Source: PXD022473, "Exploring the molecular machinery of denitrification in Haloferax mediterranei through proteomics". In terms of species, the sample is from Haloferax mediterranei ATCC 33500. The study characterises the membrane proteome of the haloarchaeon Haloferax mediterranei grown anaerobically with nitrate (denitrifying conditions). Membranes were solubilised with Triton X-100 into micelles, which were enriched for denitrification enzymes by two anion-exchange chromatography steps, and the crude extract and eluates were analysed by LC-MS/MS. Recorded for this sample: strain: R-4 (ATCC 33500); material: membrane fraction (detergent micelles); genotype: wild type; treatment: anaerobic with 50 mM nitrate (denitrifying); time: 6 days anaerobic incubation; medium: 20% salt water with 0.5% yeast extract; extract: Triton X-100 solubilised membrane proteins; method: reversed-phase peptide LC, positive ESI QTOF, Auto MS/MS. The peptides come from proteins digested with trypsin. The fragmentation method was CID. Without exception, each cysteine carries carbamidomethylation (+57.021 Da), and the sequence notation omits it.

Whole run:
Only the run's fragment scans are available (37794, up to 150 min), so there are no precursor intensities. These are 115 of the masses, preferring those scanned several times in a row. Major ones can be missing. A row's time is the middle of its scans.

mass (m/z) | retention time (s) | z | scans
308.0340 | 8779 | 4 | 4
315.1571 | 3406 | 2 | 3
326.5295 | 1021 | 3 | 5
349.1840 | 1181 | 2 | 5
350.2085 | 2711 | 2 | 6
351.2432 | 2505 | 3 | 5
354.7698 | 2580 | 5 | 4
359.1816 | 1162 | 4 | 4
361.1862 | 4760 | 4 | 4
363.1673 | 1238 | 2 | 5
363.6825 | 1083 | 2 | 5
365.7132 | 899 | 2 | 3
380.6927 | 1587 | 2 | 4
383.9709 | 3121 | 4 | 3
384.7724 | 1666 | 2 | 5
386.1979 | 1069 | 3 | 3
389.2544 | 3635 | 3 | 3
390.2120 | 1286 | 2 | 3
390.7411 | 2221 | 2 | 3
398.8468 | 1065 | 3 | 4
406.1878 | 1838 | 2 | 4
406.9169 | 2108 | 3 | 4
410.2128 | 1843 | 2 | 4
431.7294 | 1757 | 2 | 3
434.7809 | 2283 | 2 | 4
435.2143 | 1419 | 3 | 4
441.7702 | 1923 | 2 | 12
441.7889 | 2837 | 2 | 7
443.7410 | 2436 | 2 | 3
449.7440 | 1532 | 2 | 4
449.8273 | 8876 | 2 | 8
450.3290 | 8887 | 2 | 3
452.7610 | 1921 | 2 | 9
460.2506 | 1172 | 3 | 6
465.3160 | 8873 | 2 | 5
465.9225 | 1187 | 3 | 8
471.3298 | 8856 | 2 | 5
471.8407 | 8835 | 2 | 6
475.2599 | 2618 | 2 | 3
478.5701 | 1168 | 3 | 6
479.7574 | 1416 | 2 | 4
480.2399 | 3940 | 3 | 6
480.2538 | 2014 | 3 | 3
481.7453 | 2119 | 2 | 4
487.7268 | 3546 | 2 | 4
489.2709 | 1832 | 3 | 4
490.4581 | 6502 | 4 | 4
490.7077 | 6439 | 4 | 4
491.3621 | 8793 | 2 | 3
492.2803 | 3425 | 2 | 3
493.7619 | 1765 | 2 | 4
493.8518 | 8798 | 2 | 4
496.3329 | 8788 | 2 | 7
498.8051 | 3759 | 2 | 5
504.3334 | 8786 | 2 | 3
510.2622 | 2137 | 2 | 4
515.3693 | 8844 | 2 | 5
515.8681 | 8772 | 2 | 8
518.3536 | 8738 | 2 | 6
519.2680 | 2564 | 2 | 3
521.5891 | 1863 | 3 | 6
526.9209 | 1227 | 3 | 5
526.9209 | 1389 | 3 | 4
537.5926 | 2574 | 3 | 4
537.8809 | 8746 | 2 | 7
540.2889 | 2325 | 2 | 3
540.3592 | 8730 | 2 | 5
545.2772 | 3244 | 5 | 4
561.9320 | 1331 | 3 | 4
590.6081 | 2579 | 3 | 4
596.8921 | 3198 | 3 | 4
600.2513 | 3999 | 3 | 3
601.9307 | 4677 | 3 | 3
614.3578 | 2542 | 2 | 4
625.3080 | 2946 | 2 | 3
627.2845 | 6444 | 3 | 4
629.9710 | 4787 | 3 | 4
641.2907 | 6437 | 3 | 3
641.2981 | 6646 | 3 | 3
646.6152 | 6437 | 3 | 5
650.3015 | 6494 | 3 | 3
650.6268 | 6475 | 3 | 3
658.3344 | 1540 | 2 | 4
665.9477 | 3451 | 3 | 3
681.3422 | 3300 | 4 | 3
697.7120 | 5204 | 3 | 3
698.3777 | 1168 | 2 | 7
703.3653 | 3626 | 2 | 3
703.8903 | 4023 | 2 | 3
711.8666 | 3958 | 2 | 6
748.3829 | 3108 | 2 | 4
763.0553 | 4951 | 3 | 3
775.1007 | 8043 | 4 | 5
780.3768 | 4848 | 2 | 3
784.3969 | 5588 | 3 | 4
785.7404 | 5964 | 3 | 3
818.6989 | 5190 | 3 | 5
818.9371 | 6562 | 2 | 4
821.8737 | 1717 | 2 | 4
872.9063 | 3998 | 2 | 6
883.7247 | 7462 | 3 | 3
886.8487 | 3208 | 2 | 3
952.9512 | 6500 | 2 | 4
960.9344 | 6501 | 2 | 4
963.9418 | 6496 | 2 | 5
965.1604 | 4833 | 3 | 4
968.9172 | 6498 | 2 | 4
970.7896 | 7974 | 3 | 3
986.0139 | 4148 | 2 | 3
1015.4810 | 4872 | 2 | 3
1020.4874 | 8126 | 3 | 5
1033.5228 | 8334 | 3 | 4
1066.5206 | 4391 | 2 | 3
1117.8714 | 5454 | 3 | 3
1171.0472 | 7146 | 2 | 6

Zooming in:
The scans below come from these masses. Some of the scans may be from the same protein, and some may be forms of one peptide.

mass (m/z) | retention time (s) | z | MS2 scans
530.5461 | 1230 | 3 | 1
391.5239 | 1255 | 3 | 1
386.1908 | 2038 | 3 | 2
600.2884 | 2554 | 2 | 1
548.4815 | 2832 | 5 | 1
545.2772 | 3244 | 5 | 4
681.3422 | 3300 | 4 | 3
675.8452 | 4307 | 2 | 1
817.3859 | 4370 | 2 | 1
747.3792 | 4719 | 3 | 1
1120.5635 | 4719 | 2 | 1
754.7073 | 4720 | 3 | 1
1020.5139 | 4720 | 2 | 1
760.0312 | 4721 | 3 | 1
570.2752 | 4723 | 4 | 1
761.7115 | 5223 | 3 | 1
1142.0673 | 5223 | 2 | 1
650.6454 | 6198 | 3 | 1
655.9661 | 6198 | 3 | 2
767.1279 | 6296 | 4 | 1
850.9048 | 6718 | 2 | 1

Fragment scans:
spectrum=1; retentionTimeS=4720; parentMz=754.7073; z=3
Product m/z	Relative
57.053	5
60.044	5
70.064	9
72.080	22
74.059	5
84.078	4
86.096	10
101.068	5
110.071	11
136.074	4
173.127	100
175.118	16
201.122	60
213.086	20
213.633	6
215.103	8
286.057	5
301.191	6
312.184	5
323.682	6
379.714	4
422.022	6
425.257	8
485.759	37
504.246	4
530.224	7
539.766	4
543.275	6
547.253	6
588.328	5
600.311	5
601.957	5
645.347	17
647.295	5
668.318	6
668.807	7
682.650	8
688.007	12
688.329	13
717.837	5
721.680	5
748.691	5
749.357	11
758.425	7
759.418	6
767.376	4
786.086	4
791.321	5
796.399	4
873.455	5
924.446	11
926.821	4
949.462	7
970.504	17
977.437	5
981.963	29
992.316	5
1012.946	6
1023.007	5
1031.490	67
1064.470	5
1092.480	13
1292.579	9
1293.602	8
Peptide matches:
  TVVDGEQVVDLDPDIGYLHR and a sodium ion in place of a proton (+21.982 Da), position not fixed by the fragments (90%)
Protein: NADH dehydrogenase, subunit CD (Ubiquinone) (nuoCD, I3R386)
Identified fragments:
imm. P: 70.06
imm. V: 72.08
a1: 74.06
imm. L/I: 86.10
imm. H: 110.07
imm. Y: 136.07
a2: 173.13
y1: 175.12
b2: 201.12
int DP: 213.09
int VD: 215.10
y2: 312.18
y6 2+: 379.71
y3: 425.26
y8 2+: 485.76
y9 2+: 543.28
y4: 588.33
y5: 645.35
y11 2+: 668.32
y12 2+: 717.84
prec-H2O 3+: 748.69
y6: 758.43
y13 2+: 767.38
y7: 873.46
y16 2+: 924.45
y8: 970.50
y17 2+: 981.96
y18 2+: 1031.49
b10: 1064.47
b12: 1292.58

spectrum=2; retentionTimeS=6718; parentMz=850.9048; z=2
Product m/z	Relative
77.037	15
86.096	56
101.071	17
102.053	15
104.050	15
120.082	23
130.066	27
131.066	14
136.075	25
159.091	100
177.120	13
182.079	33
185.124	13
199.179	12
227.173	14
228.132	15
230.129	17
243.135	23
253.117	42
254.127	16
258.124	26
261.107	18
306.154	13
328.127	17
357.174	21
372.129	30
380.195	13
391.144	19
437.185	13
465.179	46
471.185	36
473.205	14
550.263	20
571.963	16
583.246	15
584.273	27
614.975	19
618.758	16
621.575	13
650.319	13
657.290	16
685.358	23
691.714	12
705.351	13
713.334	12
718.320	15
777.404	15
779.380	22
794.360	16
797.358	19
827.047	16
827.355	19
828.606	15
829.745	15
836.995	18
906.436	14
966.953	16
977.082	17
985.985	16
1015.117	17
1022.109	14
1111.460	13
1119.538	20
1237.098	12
Peptide matches:
  WDYISAGLLNEWAY (60%)
  anything else (40%)
Protein: NADH dehydrogenase, subunit CD (Ubiquinone) (nuoCD, I3R386), if the peptide is right
Identified fragments:
imm. L/I: 86.10
imm. Y: 136.08
imm. W: 159.09
y1: 182.08
y2: 253.12
a3: 437.19
b3: 465.18
b6-H2O: 718.32
b8: 906.44

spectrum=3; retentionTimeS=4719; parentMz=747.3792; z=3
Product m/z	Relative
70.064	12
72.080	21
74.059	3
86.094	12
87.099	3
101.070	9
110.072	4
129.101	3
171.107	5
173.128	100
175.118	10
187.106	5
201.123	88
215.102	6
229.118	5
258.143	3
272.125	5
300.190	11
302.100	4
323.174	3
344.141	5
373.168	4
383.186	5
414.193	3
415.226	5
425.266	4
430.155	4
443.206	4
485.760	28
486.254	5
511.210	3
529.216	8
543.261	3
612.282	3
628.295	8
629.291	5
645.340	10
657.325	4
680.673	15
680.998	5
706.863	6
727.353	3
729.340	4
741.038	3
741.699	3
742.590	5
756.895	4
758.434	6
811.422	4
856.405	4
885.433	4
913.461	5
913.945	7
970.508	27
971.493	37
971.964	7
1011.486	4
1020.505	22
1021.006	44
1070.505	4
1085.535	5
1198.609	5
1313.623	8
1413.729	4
Compared with scan 1, the neutral mass is about 21.98 Da lighter. Shared peaks include that scan's b2, y1, y3, y5, y6, y8 and y8 2+. Moved by the same mass, divided by the ion's charge: scan 1's y11 2+ to 657.33, y16 2+ to 913.46, y18 2+ to 1020.51.
Peptide matches:
  TVVDGEQVVDLDPDIGYLHR (99%)
Protein: NADH dehydrogenase, subunit CD (Ubiquinone) (nuoCD, I3R386)
Identified fragments:
imm. P: 70.06
imm. V: 72.08
a1: 74.06
imm. L/I: 86.09
imm. Q: 101.07
imm. H: 110.07
a2: 173.13
y1: 175.12
int VD-CO: 187.11
b2: 201.12
int VD: 215.10
int DL: 229.12
int VDG: 272.13
b3: 300.19
int DGE: 302.10
y5 2+: 323.17
b4: 415.23
y3: 425.27
int DGEQ: 430.16
y8 2+: 485.76
y5: 645.34
y11 2+: 657.33
y18 3+: 680.67
y12 2+: 706.86
b7: 729.34
prec-NH3 3+: 741.70
y6: 758.43
y14-H2O 2+: 811.42
y16 2+: 913.46
y8: 970.51
y18-H2O 2+: 1011.49
y18 2+: 1020.51
y18 2+ isotope: 1021.01
y9: 1085.54
y10: 1198.61
y11: 1313.62

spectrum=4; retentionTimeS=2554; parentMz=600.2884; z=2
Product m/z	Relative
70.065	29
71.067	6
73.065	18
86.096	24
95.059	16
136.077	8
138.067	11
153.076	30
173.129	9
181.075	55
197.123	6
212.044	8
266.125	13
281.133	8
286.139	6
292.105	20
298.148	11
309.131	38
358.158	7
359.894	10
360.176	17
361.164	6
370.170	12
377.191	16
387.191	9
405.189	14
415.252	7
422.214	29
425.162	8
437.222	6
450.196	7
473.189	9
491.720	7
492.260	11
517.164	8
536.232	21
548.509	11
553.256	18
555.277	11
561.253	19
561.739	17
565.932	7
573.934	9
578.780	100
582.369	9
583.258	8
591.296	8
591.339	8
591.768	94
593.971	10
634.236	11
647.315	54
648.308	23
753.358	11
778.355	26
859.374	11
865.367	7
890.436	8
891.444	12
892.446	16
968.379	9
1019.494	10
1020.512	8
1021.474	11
Peptide matches:
  [+43.0058]-HQIMPYPDR (90%)
Protein: NADH dehydrogenase, subunit CD (Ubiquinone) (nuoCD, I3R386)
Identified fragments:
imm. P: 70.07
imm. P isotope: 71.07
imm. L/I: 86.10
imm. Y: 136.08
a1: 153.08
b1: 181.08
a2: 281.13
b2-NH3: 292.11
b2: 309.13
y3-NH3: 370.17
b3-NH3: 405.19
b3: 422.21
y7-H2O 2+: 437.22
b4-NH3: 536.23
b4: 553.26
prec-NH3 2+: 591.77
y5: 647.32
y6: 778.36
y7: 891.44
y8: 1019.49

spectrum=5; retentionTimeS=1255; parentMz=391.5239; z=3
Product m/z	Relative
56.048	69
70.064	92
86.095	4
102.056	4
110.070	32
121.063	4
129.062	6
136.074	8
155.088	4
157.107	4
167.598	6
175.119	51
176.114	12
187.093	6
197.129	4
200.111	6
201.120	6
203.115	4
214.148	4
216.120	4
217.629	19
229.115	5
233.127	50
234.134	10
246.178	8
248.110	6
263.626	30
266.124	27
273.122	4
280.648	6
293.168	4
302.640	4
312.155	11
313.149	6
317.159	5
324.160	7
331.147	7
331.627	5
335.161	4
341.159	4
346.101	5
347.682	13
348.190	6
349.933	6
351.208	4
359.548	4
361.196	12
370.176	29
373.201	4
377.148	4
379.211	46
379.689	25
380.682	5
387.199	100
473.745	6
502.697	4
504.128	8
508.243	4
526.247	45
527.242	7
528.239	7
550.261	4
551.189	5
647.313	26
Peptide matches:
  HQIM[+15.9949]PYPDR (99%)
Protein: NADH dehydrogenase, subunit CD (Ubiquinone) (nuoCD, I3R386)
Identified fragments:
imm. P: 70.06
imm. L/I: 86.10
imm. H: 110.07
imm. Y: 136.07
y1-H2O: 157.11
y1: 175.12
b2-H2O: 248.11
b4 2+: 263.63
b2: 266.12
y2-NH3: 273.12
b5 2+: 312.16
y5 2+: 324.16
a3: 351.21
b3-H2O: 361.20
y3-NH3: 370.18
b3: 379.21
y3: 387.20
b4-H2O: 508.24
b4: 526.25
y4: 550.26
y5: 647.31

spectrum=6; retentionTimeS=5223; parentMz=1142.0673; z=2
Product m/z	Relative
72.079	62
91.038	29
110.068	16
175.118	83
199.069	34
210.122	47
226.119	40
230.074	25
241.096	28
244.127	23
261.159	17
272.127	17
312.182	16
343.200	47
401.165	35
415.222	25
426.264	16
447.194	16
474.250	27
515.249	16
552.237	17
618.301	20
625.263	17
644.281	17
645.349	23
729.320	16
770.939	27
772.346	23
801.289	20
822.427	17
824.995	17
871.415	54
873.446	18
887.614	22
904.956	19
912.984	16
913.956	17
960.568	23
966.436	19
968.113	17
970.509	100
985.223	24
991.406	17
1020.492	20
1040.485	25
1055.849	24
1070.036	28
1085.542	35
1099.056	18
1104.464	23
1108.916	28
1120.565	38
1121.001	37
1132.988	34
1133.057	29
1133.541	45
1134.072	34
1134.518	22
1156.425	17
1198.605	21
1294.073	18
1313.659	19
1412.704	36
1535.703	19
Compared with scan 3, this peptide measures about 43.00 Da heavier. The peaks in common include scan 3's y1, y5, y8, y9 and y18 2+. Shifted by that mass: that scan's b2 to 244.13, b3 to 343.20, b7 to 772.35.
Peptide matches:
  [+43.0058]-TVVDGEQVVDLDPDIGYLHR (90%)
Protein: NADH dehydrogenase, subunit CD (Ubiquinone) (nuoCD, I3R386)
Identified fragments:
imm. V: 72.08
y1: 175.12
b2-H2O: 226.12
b2: 244.13
y2: 312.18
b3: 343.20
int VDGE: 401.17
b5: 515.25
b6: 644.28
y5: 645.35
b7: 772.35
b8: 871.42
y7: 873.45
y16-NH3 2+: 904.96
y8: 970.51
y18 2+: 1020.49
y19 2+: 1070.04
y9: 1085.54
prec-H2O 2+: 1133.06
prec-NH3 2+: 1133.54
b11: 1198.61
y11: 1313.66
y12: 1412.70

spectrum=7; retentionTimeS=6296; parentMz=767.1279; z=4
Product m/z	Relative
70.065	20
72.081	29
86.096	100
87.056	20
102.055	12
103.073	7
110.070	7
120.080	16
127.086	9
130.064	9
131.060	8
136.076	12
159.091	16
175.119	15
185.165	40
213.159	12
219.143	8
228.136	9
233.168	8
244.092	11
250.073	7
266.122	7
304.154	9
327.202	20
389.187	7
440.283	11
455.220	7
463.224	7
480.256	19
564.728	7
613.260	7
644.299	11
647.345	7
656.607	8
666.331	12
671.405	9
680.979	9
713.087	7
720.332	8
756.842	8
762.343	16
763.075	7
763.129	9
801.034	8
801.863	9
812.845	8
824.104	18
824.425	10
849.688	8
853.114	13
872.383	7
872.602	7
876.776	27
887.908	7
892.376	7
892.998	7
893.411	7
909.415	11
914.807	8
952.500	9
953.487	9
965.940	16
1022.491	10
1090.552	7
Peptide matches:
  HQIMPYPDRWDYISAGLLNEWAYAR (90%)
Protein: NADH dehydrogenase, subunit CD (Ubiquinone) (nuoCD, I3R386)
Identified fragments:
imm. P: 70.07
imm. L/I: 86.10
imm. N: 87.06
imm. E: 102.06
imm. H: 110.07
imm. Y: 136.08
imm. W: 159.09
y1: 175.12
b2: 266.12
b5 2+: 304.15
y6-H2O 2+: 389.19
y7 2+: 455.22
y4-NH3: 463.22
y4: 480.26
b16 3+: 644.30
y5: 666.33
b11 2+: 720.33
b12 2+: 801.86
b14-NH3 2+: 893.41
y7: 909.42
b16 2+: 965.94
y8: 1022.49

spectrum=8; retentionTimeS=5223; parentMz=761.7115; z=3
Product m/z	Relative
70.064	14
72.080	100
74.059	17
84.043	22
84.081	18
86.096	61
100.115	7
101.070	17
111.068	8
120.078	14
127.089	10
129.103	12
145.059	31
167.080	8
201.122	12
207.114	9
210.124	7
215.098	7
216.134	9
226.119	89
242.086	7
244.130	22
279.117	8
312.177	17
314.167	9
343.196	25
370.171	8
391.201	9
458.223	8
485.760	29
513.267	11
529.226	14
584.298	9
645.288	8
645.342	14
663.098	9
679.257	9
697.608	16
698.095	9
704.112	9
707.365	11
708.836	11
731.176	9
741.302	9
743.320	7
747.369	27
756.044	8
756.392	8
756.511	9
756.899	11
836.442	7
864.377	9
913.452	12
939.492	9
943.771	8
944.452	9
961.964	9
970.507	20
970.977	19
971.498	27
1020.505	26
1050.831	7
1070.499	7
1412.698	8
Peptide matches:
  [+43.0058]-TVVDGEQVVDLDPDIGYLHR (40%)
  anything else (60%)
Protein: NADH dehydrogenase, subunit CD (Ubiquinone) (nuoCD, I3R386), if the peptide is right
Identified fragments:
imm. P: 70.06
imm. V: 72.08
imm. T: 74.06
imm. E-H2O: 84.04
imm. L/I: 86.10
imm. Q: 101.07
b1: 145.06
a2: 216.13
b2-H2O: 226.12
b2: 244.13
y2: 312.18
b3: 343.20
b4: 458.22
y8 2+: 485.76
y5: 645.34
prec-NH3 3+: 756.04
y13 2+: 756.39
y13 2+ isotope: 756.90
y16 2+: 913.45
y17-H2O 2+: 961.96
y8: 970.51
y17 2+: 970.98
y18 2+: 1020.51
y12: 1412.70

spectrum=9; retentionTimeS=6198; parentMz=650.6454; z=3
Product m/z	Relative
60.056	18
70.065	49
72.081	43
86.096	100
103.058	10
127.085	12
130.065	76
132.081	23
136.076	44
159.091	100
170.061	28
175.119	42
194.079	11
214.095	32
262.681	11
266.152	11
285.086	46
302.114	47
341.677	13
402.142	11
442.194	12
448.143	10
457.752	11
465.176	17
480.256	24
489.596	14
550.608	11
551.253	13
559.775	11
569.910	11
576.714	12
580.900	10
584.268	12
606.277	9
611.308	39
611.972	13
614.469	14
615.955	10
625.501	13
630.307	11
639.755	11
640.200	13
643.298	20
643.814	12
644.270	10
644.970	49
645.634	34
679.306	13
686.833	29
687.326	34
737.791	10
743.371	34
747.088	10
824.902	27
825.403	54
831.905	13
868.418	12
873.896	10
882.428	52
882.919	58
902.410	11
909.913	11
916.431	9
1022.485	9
Peptide matches:
  WDYISAGLLNEWAYAR + a sodium ion in place of a proton (+21.982 Da) (site open) (40%)
  anything else (60%)
Protein: NADH dehydrogenase, subunit CD (Ubiquinone) (nuoCD, I3R386), if the peptide is right
Identified fragments:
imm. L/I: 86.10
imm. Y: 136.08
imm. W: 159.09
y1: 175.12
b2: 302.11
b3: 465.18
y4: 480.26
prec-NH3 3+: 644.97
y12 2+: 686.83
y13 2+: 743.37
y14 2+: 824.90
y15-NH3 2+: 873.90
y15 2+: 882.43

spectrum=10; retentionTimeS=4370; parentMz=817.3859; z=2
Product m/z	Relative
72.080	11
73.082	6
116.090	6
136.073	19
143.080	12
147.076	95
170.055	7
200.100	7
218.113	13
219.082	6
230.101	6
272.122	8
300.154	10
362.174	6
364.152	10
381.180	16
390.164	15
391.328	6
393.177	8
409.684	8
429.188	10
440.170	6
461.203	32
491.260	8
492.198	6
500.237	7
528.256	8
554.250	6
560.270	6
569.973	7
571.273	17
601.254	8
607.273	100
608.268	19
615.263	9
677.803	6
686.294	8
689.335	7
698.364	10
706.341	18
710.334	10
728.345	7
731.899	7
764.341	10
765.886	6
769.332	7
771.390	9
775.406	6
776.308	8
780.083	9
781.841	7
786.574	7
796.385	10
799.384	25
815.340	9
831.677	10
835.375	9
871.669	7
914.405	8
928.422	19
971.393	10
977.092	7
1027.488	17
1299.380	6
Peptide matches:
  AAEDLADIEVPEYAQ (99%)
Protein: NADH dehydrogenase, subunit CD (Ubiquinone) (nuoCD, I3R386)
Identified fragments:
imm. V: 72.08
imm. Y: 136.07
b2: 143.08
y1: 147.08
y2: 218.11
b3: 272.12
int DLA: 300.15
y3-NH3: 364.15
y3: 381.18
int PEY: 390.16
int PEYA: 461.20
b5: 500.24
b6: 571.27
y5: 607.27
b7: 686.29
y6: 706.34
a8: 771.39
b8: 799.38
y7: 835.38
b9: 928.42
b10: 1027.49

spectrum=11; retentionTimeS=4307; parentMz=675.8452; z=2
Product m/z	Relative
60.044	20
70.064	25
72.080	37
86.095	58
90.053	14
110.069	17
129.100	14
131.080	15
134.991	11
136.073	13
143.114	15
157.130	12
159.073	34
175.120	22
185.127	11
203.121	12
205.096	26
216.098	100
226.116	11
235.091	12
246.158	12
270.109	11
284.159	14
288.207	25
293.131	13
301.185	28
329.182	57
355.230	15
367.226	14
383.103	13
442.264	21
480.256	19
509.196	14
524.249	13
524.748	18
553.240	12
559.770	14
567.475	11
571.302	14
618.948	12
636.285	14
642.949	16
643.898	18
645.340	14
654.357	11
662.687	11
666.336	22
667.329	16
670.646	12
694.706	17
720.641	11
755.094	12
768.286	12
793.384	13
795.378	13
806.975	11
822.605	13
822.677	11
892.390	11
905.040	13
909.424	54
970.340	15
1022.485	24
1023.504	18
Compared with scan 7, this peptide measures about 1714.81 Da lighter. Shared peaks include scan 7's y1, y4, y5 and y7.
Peptide matches:
  SAGLLNEWAYAR (99%)
Protein: NADH dehydrogenase, subunit CD (Ubiquinone) (nuoCD, I3R386)
Identified fragments:
a1: 60.04
imm. L/I: 86.10
a2: 131.08
imm. Y: 136.07
y1: 175.12
b3: 216.10
y2: 246.16
a4: 301.19
b4: 329.18
b5: 442.26
y4: 480.26
y5: 666.34
prec-NH3 2+: 667.33
y6: 795.38
y7-NH3: 892.39
y7: 909.42

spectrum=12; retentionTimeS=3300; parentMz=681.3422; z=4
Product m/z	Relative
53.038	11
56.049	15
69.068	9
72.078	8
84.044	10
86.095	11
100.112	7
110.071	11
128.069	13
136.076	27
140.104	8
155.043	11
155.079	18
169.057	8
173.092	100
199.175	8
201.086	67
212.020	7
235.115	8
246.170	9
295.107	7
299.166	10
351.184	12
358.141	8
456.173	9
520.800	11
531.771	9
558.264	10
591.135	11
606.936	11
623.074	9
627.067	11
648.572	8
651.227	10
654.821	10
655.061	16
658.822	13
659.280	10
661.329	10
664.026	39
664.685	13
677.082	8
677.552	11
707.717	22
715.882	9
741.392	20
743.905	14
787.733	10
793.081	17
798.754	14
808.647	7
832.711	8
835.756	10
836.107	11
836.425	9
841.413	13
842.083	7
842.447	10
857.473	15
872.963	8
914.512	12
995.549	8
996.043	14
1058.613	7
Peptide matches:
  AEEGNTMYINIGPHHPATHGVLHVK (90%)
Protein: NADH dehydrogenase, subunit CD (Ubiquinone) (nuoCD, I3R386)
Identified fragments:
imm. V: 72.08
imm. E-H2O: 84.04
imm. L/I: 86.10
imm. H: 110.07
imm. Y: 136.08
a2: 173.09
b2: 201.09
y10-H2O 2+: 520.80
y18 3+: 664.03
prec-NH3 4+: 677.08
y19 3+: 707.72
y20 3+: 741.39
y14 2+: 743.91
y23 3+: 841.41
y16 2+: 857.47
y18 2+: 995.55
y18 2+ isotope: 996.04
y10: 1058.61

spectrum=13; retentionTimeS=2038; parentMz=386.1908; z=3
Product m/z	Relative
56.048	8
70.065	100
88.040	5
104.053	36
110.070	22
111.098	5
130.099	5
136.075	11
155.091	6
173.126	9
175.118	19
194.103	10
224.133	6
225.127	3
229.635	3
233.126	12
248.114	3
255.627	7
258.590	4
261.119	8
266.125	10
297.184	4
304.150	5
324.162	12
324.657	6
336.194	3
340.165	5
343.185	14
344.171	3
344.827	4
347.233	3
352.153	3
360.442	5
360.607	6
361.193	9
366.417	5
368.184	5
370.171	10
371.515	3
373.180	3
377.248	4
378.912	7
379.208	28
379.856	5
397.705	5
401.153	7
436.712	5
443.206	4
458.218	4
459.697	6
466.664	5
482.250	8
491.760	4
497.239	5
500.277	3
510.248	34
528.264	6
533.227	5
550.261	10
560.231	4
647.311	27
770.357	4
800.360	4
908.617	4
Relative to scan 5, this peptide measures about 16.00 Da lighter. Recurring here: that scan's b2, b3, y1, y4, y5 and y5 2+. Shifted by that mass, divided by the ion's charge: that scan's b4 to 510.25, b4 2+ to 255.63, b5 2+ to 304.15.
Peptide matches:
  HQIMPYPDR (99%)
Protein: NADH dehydrogenase, subunit CD (Ubiquinone) (nuoCD, I3R386)
Identified fragments:
imm. P: 70.07
imm. D: 88.04
imm. M: 104.05
imm. H: 110.07
imm. Y: 136.08
y1: 175.12
y3 2+: 194.10
b2-H2O: 248.11
b4 2+: 255.63
b2: 266.13
b5 2+: 304.15
y5 2+: 324.16
b3-H2O: 361.19
y3-NH3: 370.17
b3: 379.21
a4: 482.25
b4: 510.25
y4-NH3: 533.23
y4: 550.26
y5: 647.31
b6: 770.36

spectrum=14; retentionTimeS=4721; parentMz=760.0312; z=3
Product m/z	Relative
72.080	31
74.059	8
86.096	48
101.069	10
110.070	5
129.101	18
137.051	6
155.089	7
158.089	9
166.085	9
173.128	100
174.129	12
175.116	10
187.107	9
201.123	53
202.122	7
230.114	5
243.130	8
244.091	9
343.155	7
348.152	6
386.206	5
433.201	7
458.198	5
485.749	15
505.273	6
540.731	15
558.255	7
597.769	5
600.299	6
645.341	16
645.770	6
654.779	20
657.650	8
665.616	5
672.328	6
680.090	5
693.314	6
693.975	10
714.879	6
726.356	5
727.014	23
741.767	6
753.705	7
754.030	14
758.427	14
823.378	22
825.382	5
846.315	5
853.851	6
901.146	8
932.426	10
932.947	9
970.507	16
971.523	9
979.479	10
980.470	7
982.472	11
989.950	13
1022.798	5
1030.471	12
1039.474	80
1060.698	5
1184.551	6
Peptide matches:
  TVVDGEQVVDLDPDIGYLHR with a potassium ion in place of a proton (+37.956 Da); the site is not settled (40%)
  anything else (60%)
Protein: NADH dehydrogenase, subunit CD (Ubiquinone) (nuoCD, I3R386), if the peptide is right
Identified fragments:
imm. V: 72.08
a1: 74.06
imm. L/I: 86.10
imm. Q: 101.07
imm. H: 110.07
y1-NH3: 158.09
a2: 173.13
y1: 175.12
b2: 201.12
y8 2+: 485.75
y5: 645.34
y18 3+: 693.31
prec-H2O 3+: 754.03
y6: 758.43
y16 2+: 932.43
y8: 970.51
y17 2+: 989.95
y18-H2O 2+: 1030.47
y18 2+: 1039.47

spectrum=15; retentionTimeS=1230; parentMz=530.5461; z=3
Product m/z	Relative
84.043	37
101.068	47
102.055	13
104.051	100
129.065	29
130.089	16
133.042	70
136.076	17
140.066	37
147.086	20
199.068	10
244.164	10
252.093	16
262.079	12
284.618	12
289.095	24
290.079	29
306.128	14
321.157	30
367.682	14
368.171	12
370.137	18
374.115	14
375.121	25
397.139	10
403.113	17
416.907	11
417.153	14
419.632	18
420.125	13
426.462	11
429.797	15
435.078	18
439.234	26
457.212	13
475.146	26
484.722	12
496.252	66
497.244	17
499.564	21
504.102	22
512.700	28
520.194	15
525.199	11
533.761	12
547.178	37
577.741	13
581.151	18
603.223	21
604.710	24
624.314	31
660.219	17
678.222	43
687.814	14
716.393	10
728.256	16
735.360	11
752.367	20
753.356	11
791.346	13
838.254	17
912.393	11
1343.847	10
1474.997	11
Peptide matches:
  CEEQMCQQGTYR (99%)
Protein: NADH dehydrogenase, subunit CD (Ubiquinone) (nuoCD, I3R386)
Identified fragments:
imm. E-H2O: 84.04
imm. E: 102.06
imm. M: 104.05
a1: 133.04
imm. Y: 136.08
int CQ: 289.10
b2: 290.08
y2-NH3: 321.16
y6-H2O 2+: 367.68
y6-NH3 2+: 368.17
int CQQ: 417.15
y3: 439.23
y4: 496.25
b4: 547.18
y9-NH3 2+: 577.74
y5: 624.31
b5-H2O: 660.22
b5: 678.22
y6: 752.37
b6: 838.25
y7: 912.39

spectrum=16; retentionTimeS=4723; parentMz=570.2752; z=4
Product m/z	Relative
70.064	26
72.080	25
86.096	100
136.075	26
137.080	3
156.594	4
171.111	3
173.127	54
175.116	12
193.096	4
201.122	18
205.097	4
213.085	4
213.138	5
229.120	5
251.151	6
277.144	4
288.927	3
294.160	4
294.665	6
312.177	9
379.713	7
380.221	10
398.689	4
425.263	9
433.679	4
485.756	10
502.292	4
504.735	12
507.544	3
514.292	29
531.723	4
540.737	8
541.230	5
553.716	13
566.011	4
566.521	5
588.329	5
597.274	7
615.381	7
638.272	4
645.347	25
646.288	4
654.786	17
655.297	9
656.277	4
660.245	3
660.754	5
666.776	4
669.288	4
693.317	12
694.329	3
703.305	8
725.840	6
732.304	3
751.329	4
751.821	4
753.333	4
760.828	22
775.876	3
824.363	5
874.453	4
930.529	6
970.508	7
Peptide matches:
  TVVDGEQVVDLDPDIGYLHR and a calcium ion in place of two protons (+37.947 Da), position not fixed by the fragments (40%)
  anything else (60%)
Protein: NADH dehydrogenase, subunit CD (Ubiquinone) (nuoCD, I3R386), if the peptide is right
Identified fragments:
imm. P: 70.06
imm. V: 72.08
imm. L/I: 86.10
imm. Y: 136.08
imm. Y isotope: 137.08
y2 2+: 156.59
int IG: 171.11
a2: 173.13
y1: 175.12
b2: 201.12
int DP: 213.09
y3 2+: 213.14
int LD: 229.12
int LH: 251.15
y4 2+: 294.67
y2: 312.18
y6 2+: 379.71
y3: 425.26
y8 2+: 485.76
prec-NH3 4+: 566.01
y4: 588.33
y5: 645.35
y18 3+: 693.32
y12 2+: 725.84
y8: 970.51

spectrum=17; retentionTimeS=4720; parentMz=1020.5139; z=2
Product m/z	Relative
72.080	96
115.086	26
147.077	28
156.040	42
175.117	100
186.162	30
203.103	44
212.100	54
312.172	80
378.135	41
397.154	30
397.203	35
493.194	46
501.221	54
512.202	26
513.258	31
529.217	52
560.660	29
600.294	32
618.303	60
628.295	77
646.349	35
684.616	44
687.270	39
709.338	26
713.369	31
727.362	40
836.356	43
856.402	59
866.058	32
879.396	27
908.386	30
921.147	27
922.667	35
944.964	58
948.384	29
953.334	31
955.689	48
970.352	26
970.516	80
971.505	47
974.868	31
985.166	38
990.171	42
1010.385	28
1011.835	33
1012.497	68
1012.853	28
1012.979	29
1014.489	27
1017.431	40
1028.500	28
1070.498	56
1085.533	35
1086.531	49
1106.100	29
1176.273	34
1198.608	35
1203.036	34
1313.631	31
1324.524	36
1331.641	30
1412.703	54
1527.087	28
Compared with scan 3, the neutral mass is about 200.10 Da lighter. The peaks in common include scan 3's y1, y8, y9, y10 and y11.
Peptide matches:
  VDGEQVVDLDPDIGYLHR (90%)
Protein: NADH dehydrogenase, subunit CD (Ubiquinone) (nuoCD, I3R386)
Identified fragments:
imm. V: 72.08
y1: 175.12
y2: 312.17
b5-NH3: 512.20
b5: 529.22
a6: 600.29
b6: 628.30
b7-H2O: 709.34
b7: 727.36
y8: 970.52
b10: 1070.50
y9: 1085.53
y10: 1198.61
y11: 1313.63
y12: 1412.70

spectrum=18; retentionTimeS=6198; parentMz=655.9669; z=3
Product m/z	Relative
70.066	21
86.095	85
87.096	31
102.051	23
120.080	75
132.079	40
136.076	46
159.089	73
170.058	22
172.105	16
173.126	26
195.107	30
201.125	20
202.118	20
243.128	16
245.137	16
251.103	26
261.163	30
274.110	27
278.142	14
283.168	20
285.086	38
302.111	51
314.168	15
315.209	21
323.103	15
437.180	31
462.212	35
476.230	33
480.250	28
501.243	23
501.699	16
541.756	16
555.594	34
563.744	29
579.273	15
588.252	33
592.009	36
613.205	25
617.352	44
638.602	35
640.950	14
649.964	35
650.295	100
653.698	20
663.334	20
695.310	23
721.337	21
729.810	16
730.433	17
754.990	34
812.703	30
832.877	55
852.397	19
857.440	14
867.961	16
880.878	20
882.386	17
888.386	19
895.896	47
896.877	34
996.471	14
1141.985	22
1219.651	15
Peptide matches: no confident match

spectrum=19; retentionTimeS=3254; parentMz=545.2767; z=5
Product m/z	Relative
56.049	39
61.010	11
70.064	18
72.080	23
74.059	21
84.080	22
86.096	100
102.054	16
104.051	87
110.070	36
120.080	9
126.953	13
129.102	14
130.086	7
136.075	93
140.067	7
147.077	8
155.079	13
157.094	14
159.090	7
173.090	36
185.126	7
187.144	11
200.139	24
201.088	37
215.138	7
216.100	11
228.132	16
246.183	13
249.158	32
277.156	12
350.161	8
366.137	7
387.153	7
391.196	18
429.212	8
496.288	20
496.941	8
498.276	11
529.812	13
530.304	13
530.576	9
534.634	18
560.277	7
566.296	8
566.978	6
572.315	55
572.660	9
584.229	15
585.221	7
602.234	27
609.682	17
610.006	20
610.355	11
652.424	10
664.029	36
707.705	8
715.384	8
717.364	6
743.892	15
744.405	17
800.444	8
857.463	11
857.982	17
Same neutral mass as scan 12, in a different charge state. The peaks in common include scan 12's b2, y14 2+, y16 2+, y18 3+ and y19 3+.
Peptide matches:
  AEEGNTMYINIGPHHPATHGVLHVK (99%)
Protein: NADH dehydrogenase, subunit CD (Ubiquinone) (nuoCD, I3R386)
Identified fragments:
imm. P: 70.06
imm. V: 72.08
y1 2+: 74.06
imm. K-NH3: 84.08
imm. L/I: 86.10
imm. E: 102.05
imm. M: 104.05
imm. H: 110.07
y1-H2O: 129.10
y1-NH3: 130.09
imm. Y: 136.08
int GP: 155.08
a2: 173.09
int IN-CO: 200.14
b2: 201.09
int IN: 228.13
y2: 246.18
int YI-CO: 249.16
int YI: 277.16
b4: 387.15
int YIN: 391.20
y10 2+: 529.81
b6-H2O: 584.23
b6-NH3: 585.22
b6: 602.23
y17 3+: 609.68
y6: 652.42
y18 3+: 664.03
y19 3+: 707.71
y13 2+: 715.38
y14 2+: 743.89
y15 2+: 800.44
y16 2+: 857.46

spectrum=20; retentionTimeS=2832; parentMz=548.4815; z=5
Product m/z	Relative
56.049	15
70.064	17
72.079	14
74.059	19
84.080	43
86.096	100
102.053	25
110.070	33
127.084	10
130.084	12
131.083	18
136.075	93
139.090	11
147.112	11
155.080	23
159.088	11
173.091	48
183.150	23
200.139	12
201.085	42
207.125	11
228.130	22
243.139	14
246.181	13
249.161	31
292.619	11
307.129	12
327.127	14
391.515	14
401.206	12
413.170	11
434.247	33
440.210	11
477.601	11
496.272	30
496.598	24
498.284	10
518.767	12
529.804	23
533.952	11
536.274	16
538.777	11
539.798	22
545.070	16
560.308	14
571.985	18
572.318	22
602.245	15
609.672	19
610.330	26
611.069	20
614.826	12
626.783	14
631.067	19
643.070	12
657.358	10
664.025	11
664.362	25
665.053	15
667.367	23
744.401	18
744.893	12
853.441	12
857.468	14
Compared with scan 19, the neutral mass is about 16.02 Da heavier. Recurring here: that scan's b2, b6, y1 2+, y2, y10 2+, y16 2+, y17 3+ and y18 3+.
Peptide matches:
  AEEGNTM[+15.9949]YINIGPHHPATHGVLHVK (90%)
Protein: NADH dehydrogenase, subunit CD (Ubiquinone) (nuoCD, I3R386)
Identified fragments:
imm. P: 70.06
imm. V: 72.08
y1 2+: 74.06
imm. K-NH3: 84.08
imm. L/I: 86.10
imm. H: 110.07
int GP-CO: 127.08
y1-NH3: 130.08
imm. Y: 136.08
y1: 147.11
int GP: 155.08
a2: 173.09
b2: 201.09
y2: 246.18
y14 3+: 496.27
y10 2+: 529.80
prec-NH3 5+: 545.07
y16 3+: 571.99
y16 3+ isotope: 572.32
b6: 602.25
y17 3+: 609.67
y18 3+: 664.03
y18 3+ isotope: 664.36
y16 2+: 857.47

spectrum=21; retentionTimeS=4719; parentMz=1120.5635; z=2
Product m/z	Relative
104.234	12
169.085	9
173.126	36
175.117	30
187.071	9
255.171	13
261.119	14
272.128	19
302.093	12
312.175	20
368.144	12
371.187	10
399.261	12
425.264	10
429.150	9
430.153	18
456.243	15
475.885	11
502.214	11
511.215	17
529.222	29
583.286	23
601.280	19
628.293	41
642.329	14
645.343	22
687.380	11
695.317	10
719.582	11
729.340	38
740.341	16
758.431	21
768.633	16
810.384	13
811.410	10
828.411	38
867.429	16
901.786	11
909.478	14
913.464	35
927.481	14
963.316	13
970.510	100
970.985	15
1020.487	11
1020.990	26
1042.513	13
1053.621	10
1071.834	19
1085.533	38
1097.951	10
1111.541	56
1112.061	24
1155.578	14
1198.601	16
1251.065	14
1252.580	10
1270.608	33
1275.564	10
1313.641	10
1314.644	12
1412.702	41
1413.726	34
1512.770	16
The same neutral mass as scan 3, at another charge and at about the same time. Shared peaks include that scan's y5, y6, y8, y9, y10, y11, y16 2+ and y18 2+.
Peptide matches:
  TVVDGEQVVDLDPDIGYLHR (99%)
Protein: NADH dehydrogenase, subunit CD (Ubiquinone) (nuoCD, I3R386)
Identified fragments:
a2: 173.13
y1: 175.12
int GE: 187.07
y2: 312.18
y3: 425.26
int DGEQ: 430.15
int EQVV: 456.24
b6: 601.28
y5: 645.34
b7: 729.34
y6: 758.43
b8-H2O: 810.38
y14-H2O 2+: 811.41
b8: 828.41
b9-H2O: 909.48
y16 2+: 913.46
b9: 927.48
y8: 970.51
y17 2+: 970.99
y18 2+: 1020.49
y18 2+ isotope: 1020.99
b10: 1042.51
y9: 1085.53
prec-H2O 2+: 1111.54
prec-NH3 2+: 1112.06
b11: 1155.58
y10: 1198.60
b12: 1270.61
y11: 1313.64
y11 isotope: 1314.64
y12: 1412.70

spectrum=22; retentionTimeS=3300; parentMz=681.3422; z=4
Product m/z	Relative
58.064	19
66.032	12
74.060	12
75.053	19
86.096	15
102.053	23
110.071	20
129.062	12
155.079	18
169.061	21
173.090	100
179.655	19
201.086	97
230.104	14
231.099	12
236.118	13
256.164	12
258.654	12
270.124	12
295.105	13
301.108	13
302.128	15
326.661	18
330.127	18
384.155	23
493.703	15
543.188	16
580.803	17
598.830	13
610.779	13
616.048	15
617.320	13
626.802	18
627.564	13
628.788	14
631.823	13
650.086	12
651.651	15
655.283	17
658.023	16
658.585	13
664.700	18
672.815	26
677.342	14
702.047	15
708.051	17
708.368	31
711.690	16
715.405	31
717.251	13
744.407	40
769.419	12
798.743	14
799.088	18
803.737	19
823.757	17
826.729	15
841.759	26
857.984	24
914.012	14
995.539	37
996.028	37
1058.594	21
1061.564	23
The same precursor as scan 12 and at about the same time. The peaks in common include scan 12's b2, y10 and y18 2+.
Peptide matches:
  AEEGNTMYINIGPHHPATHGVLHVK (90%)
Protein: NADH dehydrogenase, subunit CD (Ubiquinone) (nuoCD, I3R386)
Identified fragments:
y1 2+: 74.06
imm. L/I: 86.10
imm. H: 110.07
a2: 173.09
b2: 201.09
b3: 330.13
y13 2+: 715.41
y17 2+: 914.01
y18 2+: 995.54
y10: 1058.59

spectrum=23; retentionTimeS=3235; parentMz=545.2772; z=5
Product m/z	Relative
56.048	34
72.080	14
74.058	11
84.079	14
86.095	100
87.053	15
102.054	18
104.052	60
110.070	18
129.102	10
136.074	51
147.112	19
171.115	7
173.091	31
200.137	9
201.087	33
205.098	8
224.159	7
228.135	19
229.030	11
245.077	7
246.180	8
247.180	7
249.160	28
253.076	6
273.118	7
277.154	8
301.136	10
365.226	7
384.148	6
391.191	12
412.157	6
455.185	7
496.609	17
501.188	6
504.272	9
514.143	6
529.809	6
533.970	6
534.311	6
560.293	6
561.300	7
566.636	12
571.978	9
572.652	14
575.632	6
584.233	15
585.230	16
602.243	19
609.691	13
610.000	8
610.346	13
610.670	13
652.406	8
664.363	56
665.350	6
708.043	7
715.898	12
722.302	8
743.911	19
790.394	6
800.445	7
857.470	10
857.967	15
Same precursor as scan 19 and at about the same time. Recurring here: scan 19's b2, b6, y2, y10 2+, y15 2+ and y16 2+.
Peptide matches:
  AEEGNTMYINIGPHHPATHGVLHVK (90%)
Protein: NADH dehydrogenase, subunit CD (Ubiquinone) (nuoCD, I3R386)
Identified fragments:
imm. V: 72.08
imm. L/I: 86.10
imm. E: 102.05
imm. M: 104.05
imm. H: 110.07
y1-H2O: 129.10
imm. Y: 136.07
y1: 147.11
a2: 173.09
int IN-CO: 200.14
b2: 201.09
int IN: 228.14
y2: 246.18
int YI-CO: 249.16
int GNT: 273.12
int YI: 277.15
y3-H2O: 365.23
b5: 501.19
y10 2+: 529.81
y15 3+: 533.97
y16 3+: 571.98
b6-H2O: 584.23
b6: 602.24
y6: 652.41
y14 2+: 743.91
y15 2+: 800.45
y16 2+: 857.47
y16 2+ isotope: 857.97

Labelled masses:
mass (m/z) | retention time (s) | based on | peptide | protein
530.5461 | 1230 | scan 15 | CEEQMCQQGTYR | nuoCD
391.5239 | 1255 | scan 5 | HQIM[+15.9949]PYPDR | nuoCD
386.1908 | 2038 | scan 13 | HQIMPYPDR | nuoCD
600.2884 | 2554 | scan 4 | [+43.0058]-HQIMPYPDR | nuoCD
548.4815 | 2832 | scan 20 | AEEGNTM[+15.9949]YINIGPHHPATHGVLHVK | nuoCD
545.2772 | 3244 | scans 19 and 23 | AEEGNTMYINIGPHHPATHGVLHVK | nuoCD
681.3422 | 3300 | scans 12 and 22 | AEEGNTMYINIGPHHPATHGVLHVK | nuoCD
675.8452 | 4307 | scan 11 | SAGLLNEWAYAR | nuoCD
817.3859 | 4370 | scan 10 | AAEDLADIEVPEYAQ | nuoCD
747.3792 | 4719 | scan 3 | TVVDGEQVVDLDPDIGYLHR | nuoCD
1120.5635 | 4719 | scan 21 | TVVDGEQVVDLDPDIGYLHR | nuoCD
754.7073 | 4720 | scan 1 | TVVDGEQVVDLDPDIGYLHR with a sodium ion in place of a proton (+21.982 Da) (unlocalised) | nuoCD
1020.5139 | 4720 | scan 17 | VDGEQVVDLDPDIGYLHR | nuoCD
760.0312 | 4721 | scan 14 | TVVDGEQVVDLDPDIGYLHR + a potassium ion in place of a proton (+37.956 Da) (site open) (only a guess) | nuoCD, if the peptide is right
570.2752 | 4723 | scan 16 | TVVDGEQVVDLDPDIGYLHR with a calcium ion in place of two protons (+37.947 Da) (unlocalised) (only a guess) | nuoCD, if the peptide is right
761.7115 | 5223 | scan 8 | [+43.0058]-TVVDGEQVVDLDPDIGYLHR (only a guess) | nuoCD, if the peptide is right
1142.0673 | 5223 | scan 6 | [+43.0058]-TVVDGEQVVDLDPDIGYLHR | nuoCD
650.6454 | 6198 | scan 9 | WDYISAGLLNEWAYAR and a sodium ion in place of a proton (+21.982 Da), position not fixed by the fragments (only a guess) | nuoCD, if the peptide is right
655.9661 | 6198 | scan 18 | unassigned | -
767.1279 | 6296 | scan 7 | HQIMPYPDRWDYISAGLLNEWAYAR | nuoCD
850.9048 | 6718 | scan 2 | WDYISAGLLNEWAY (uncertain) | nuoCD, if the peptide is right

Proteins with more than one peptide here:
- Scans 1, 3, 4, 5, 6, 7, 10, 11, 12, 13, 15, 17, 19, 20, 21, 22 and 23: 8 peptides of NADH dehydrogenase, subunit CD (Ubiquinone) (nuoCD, I3R386). These scans cover residues 180-276 of its 557 residues. Scans 2, 8, 9, 14 and 16 may belong here too.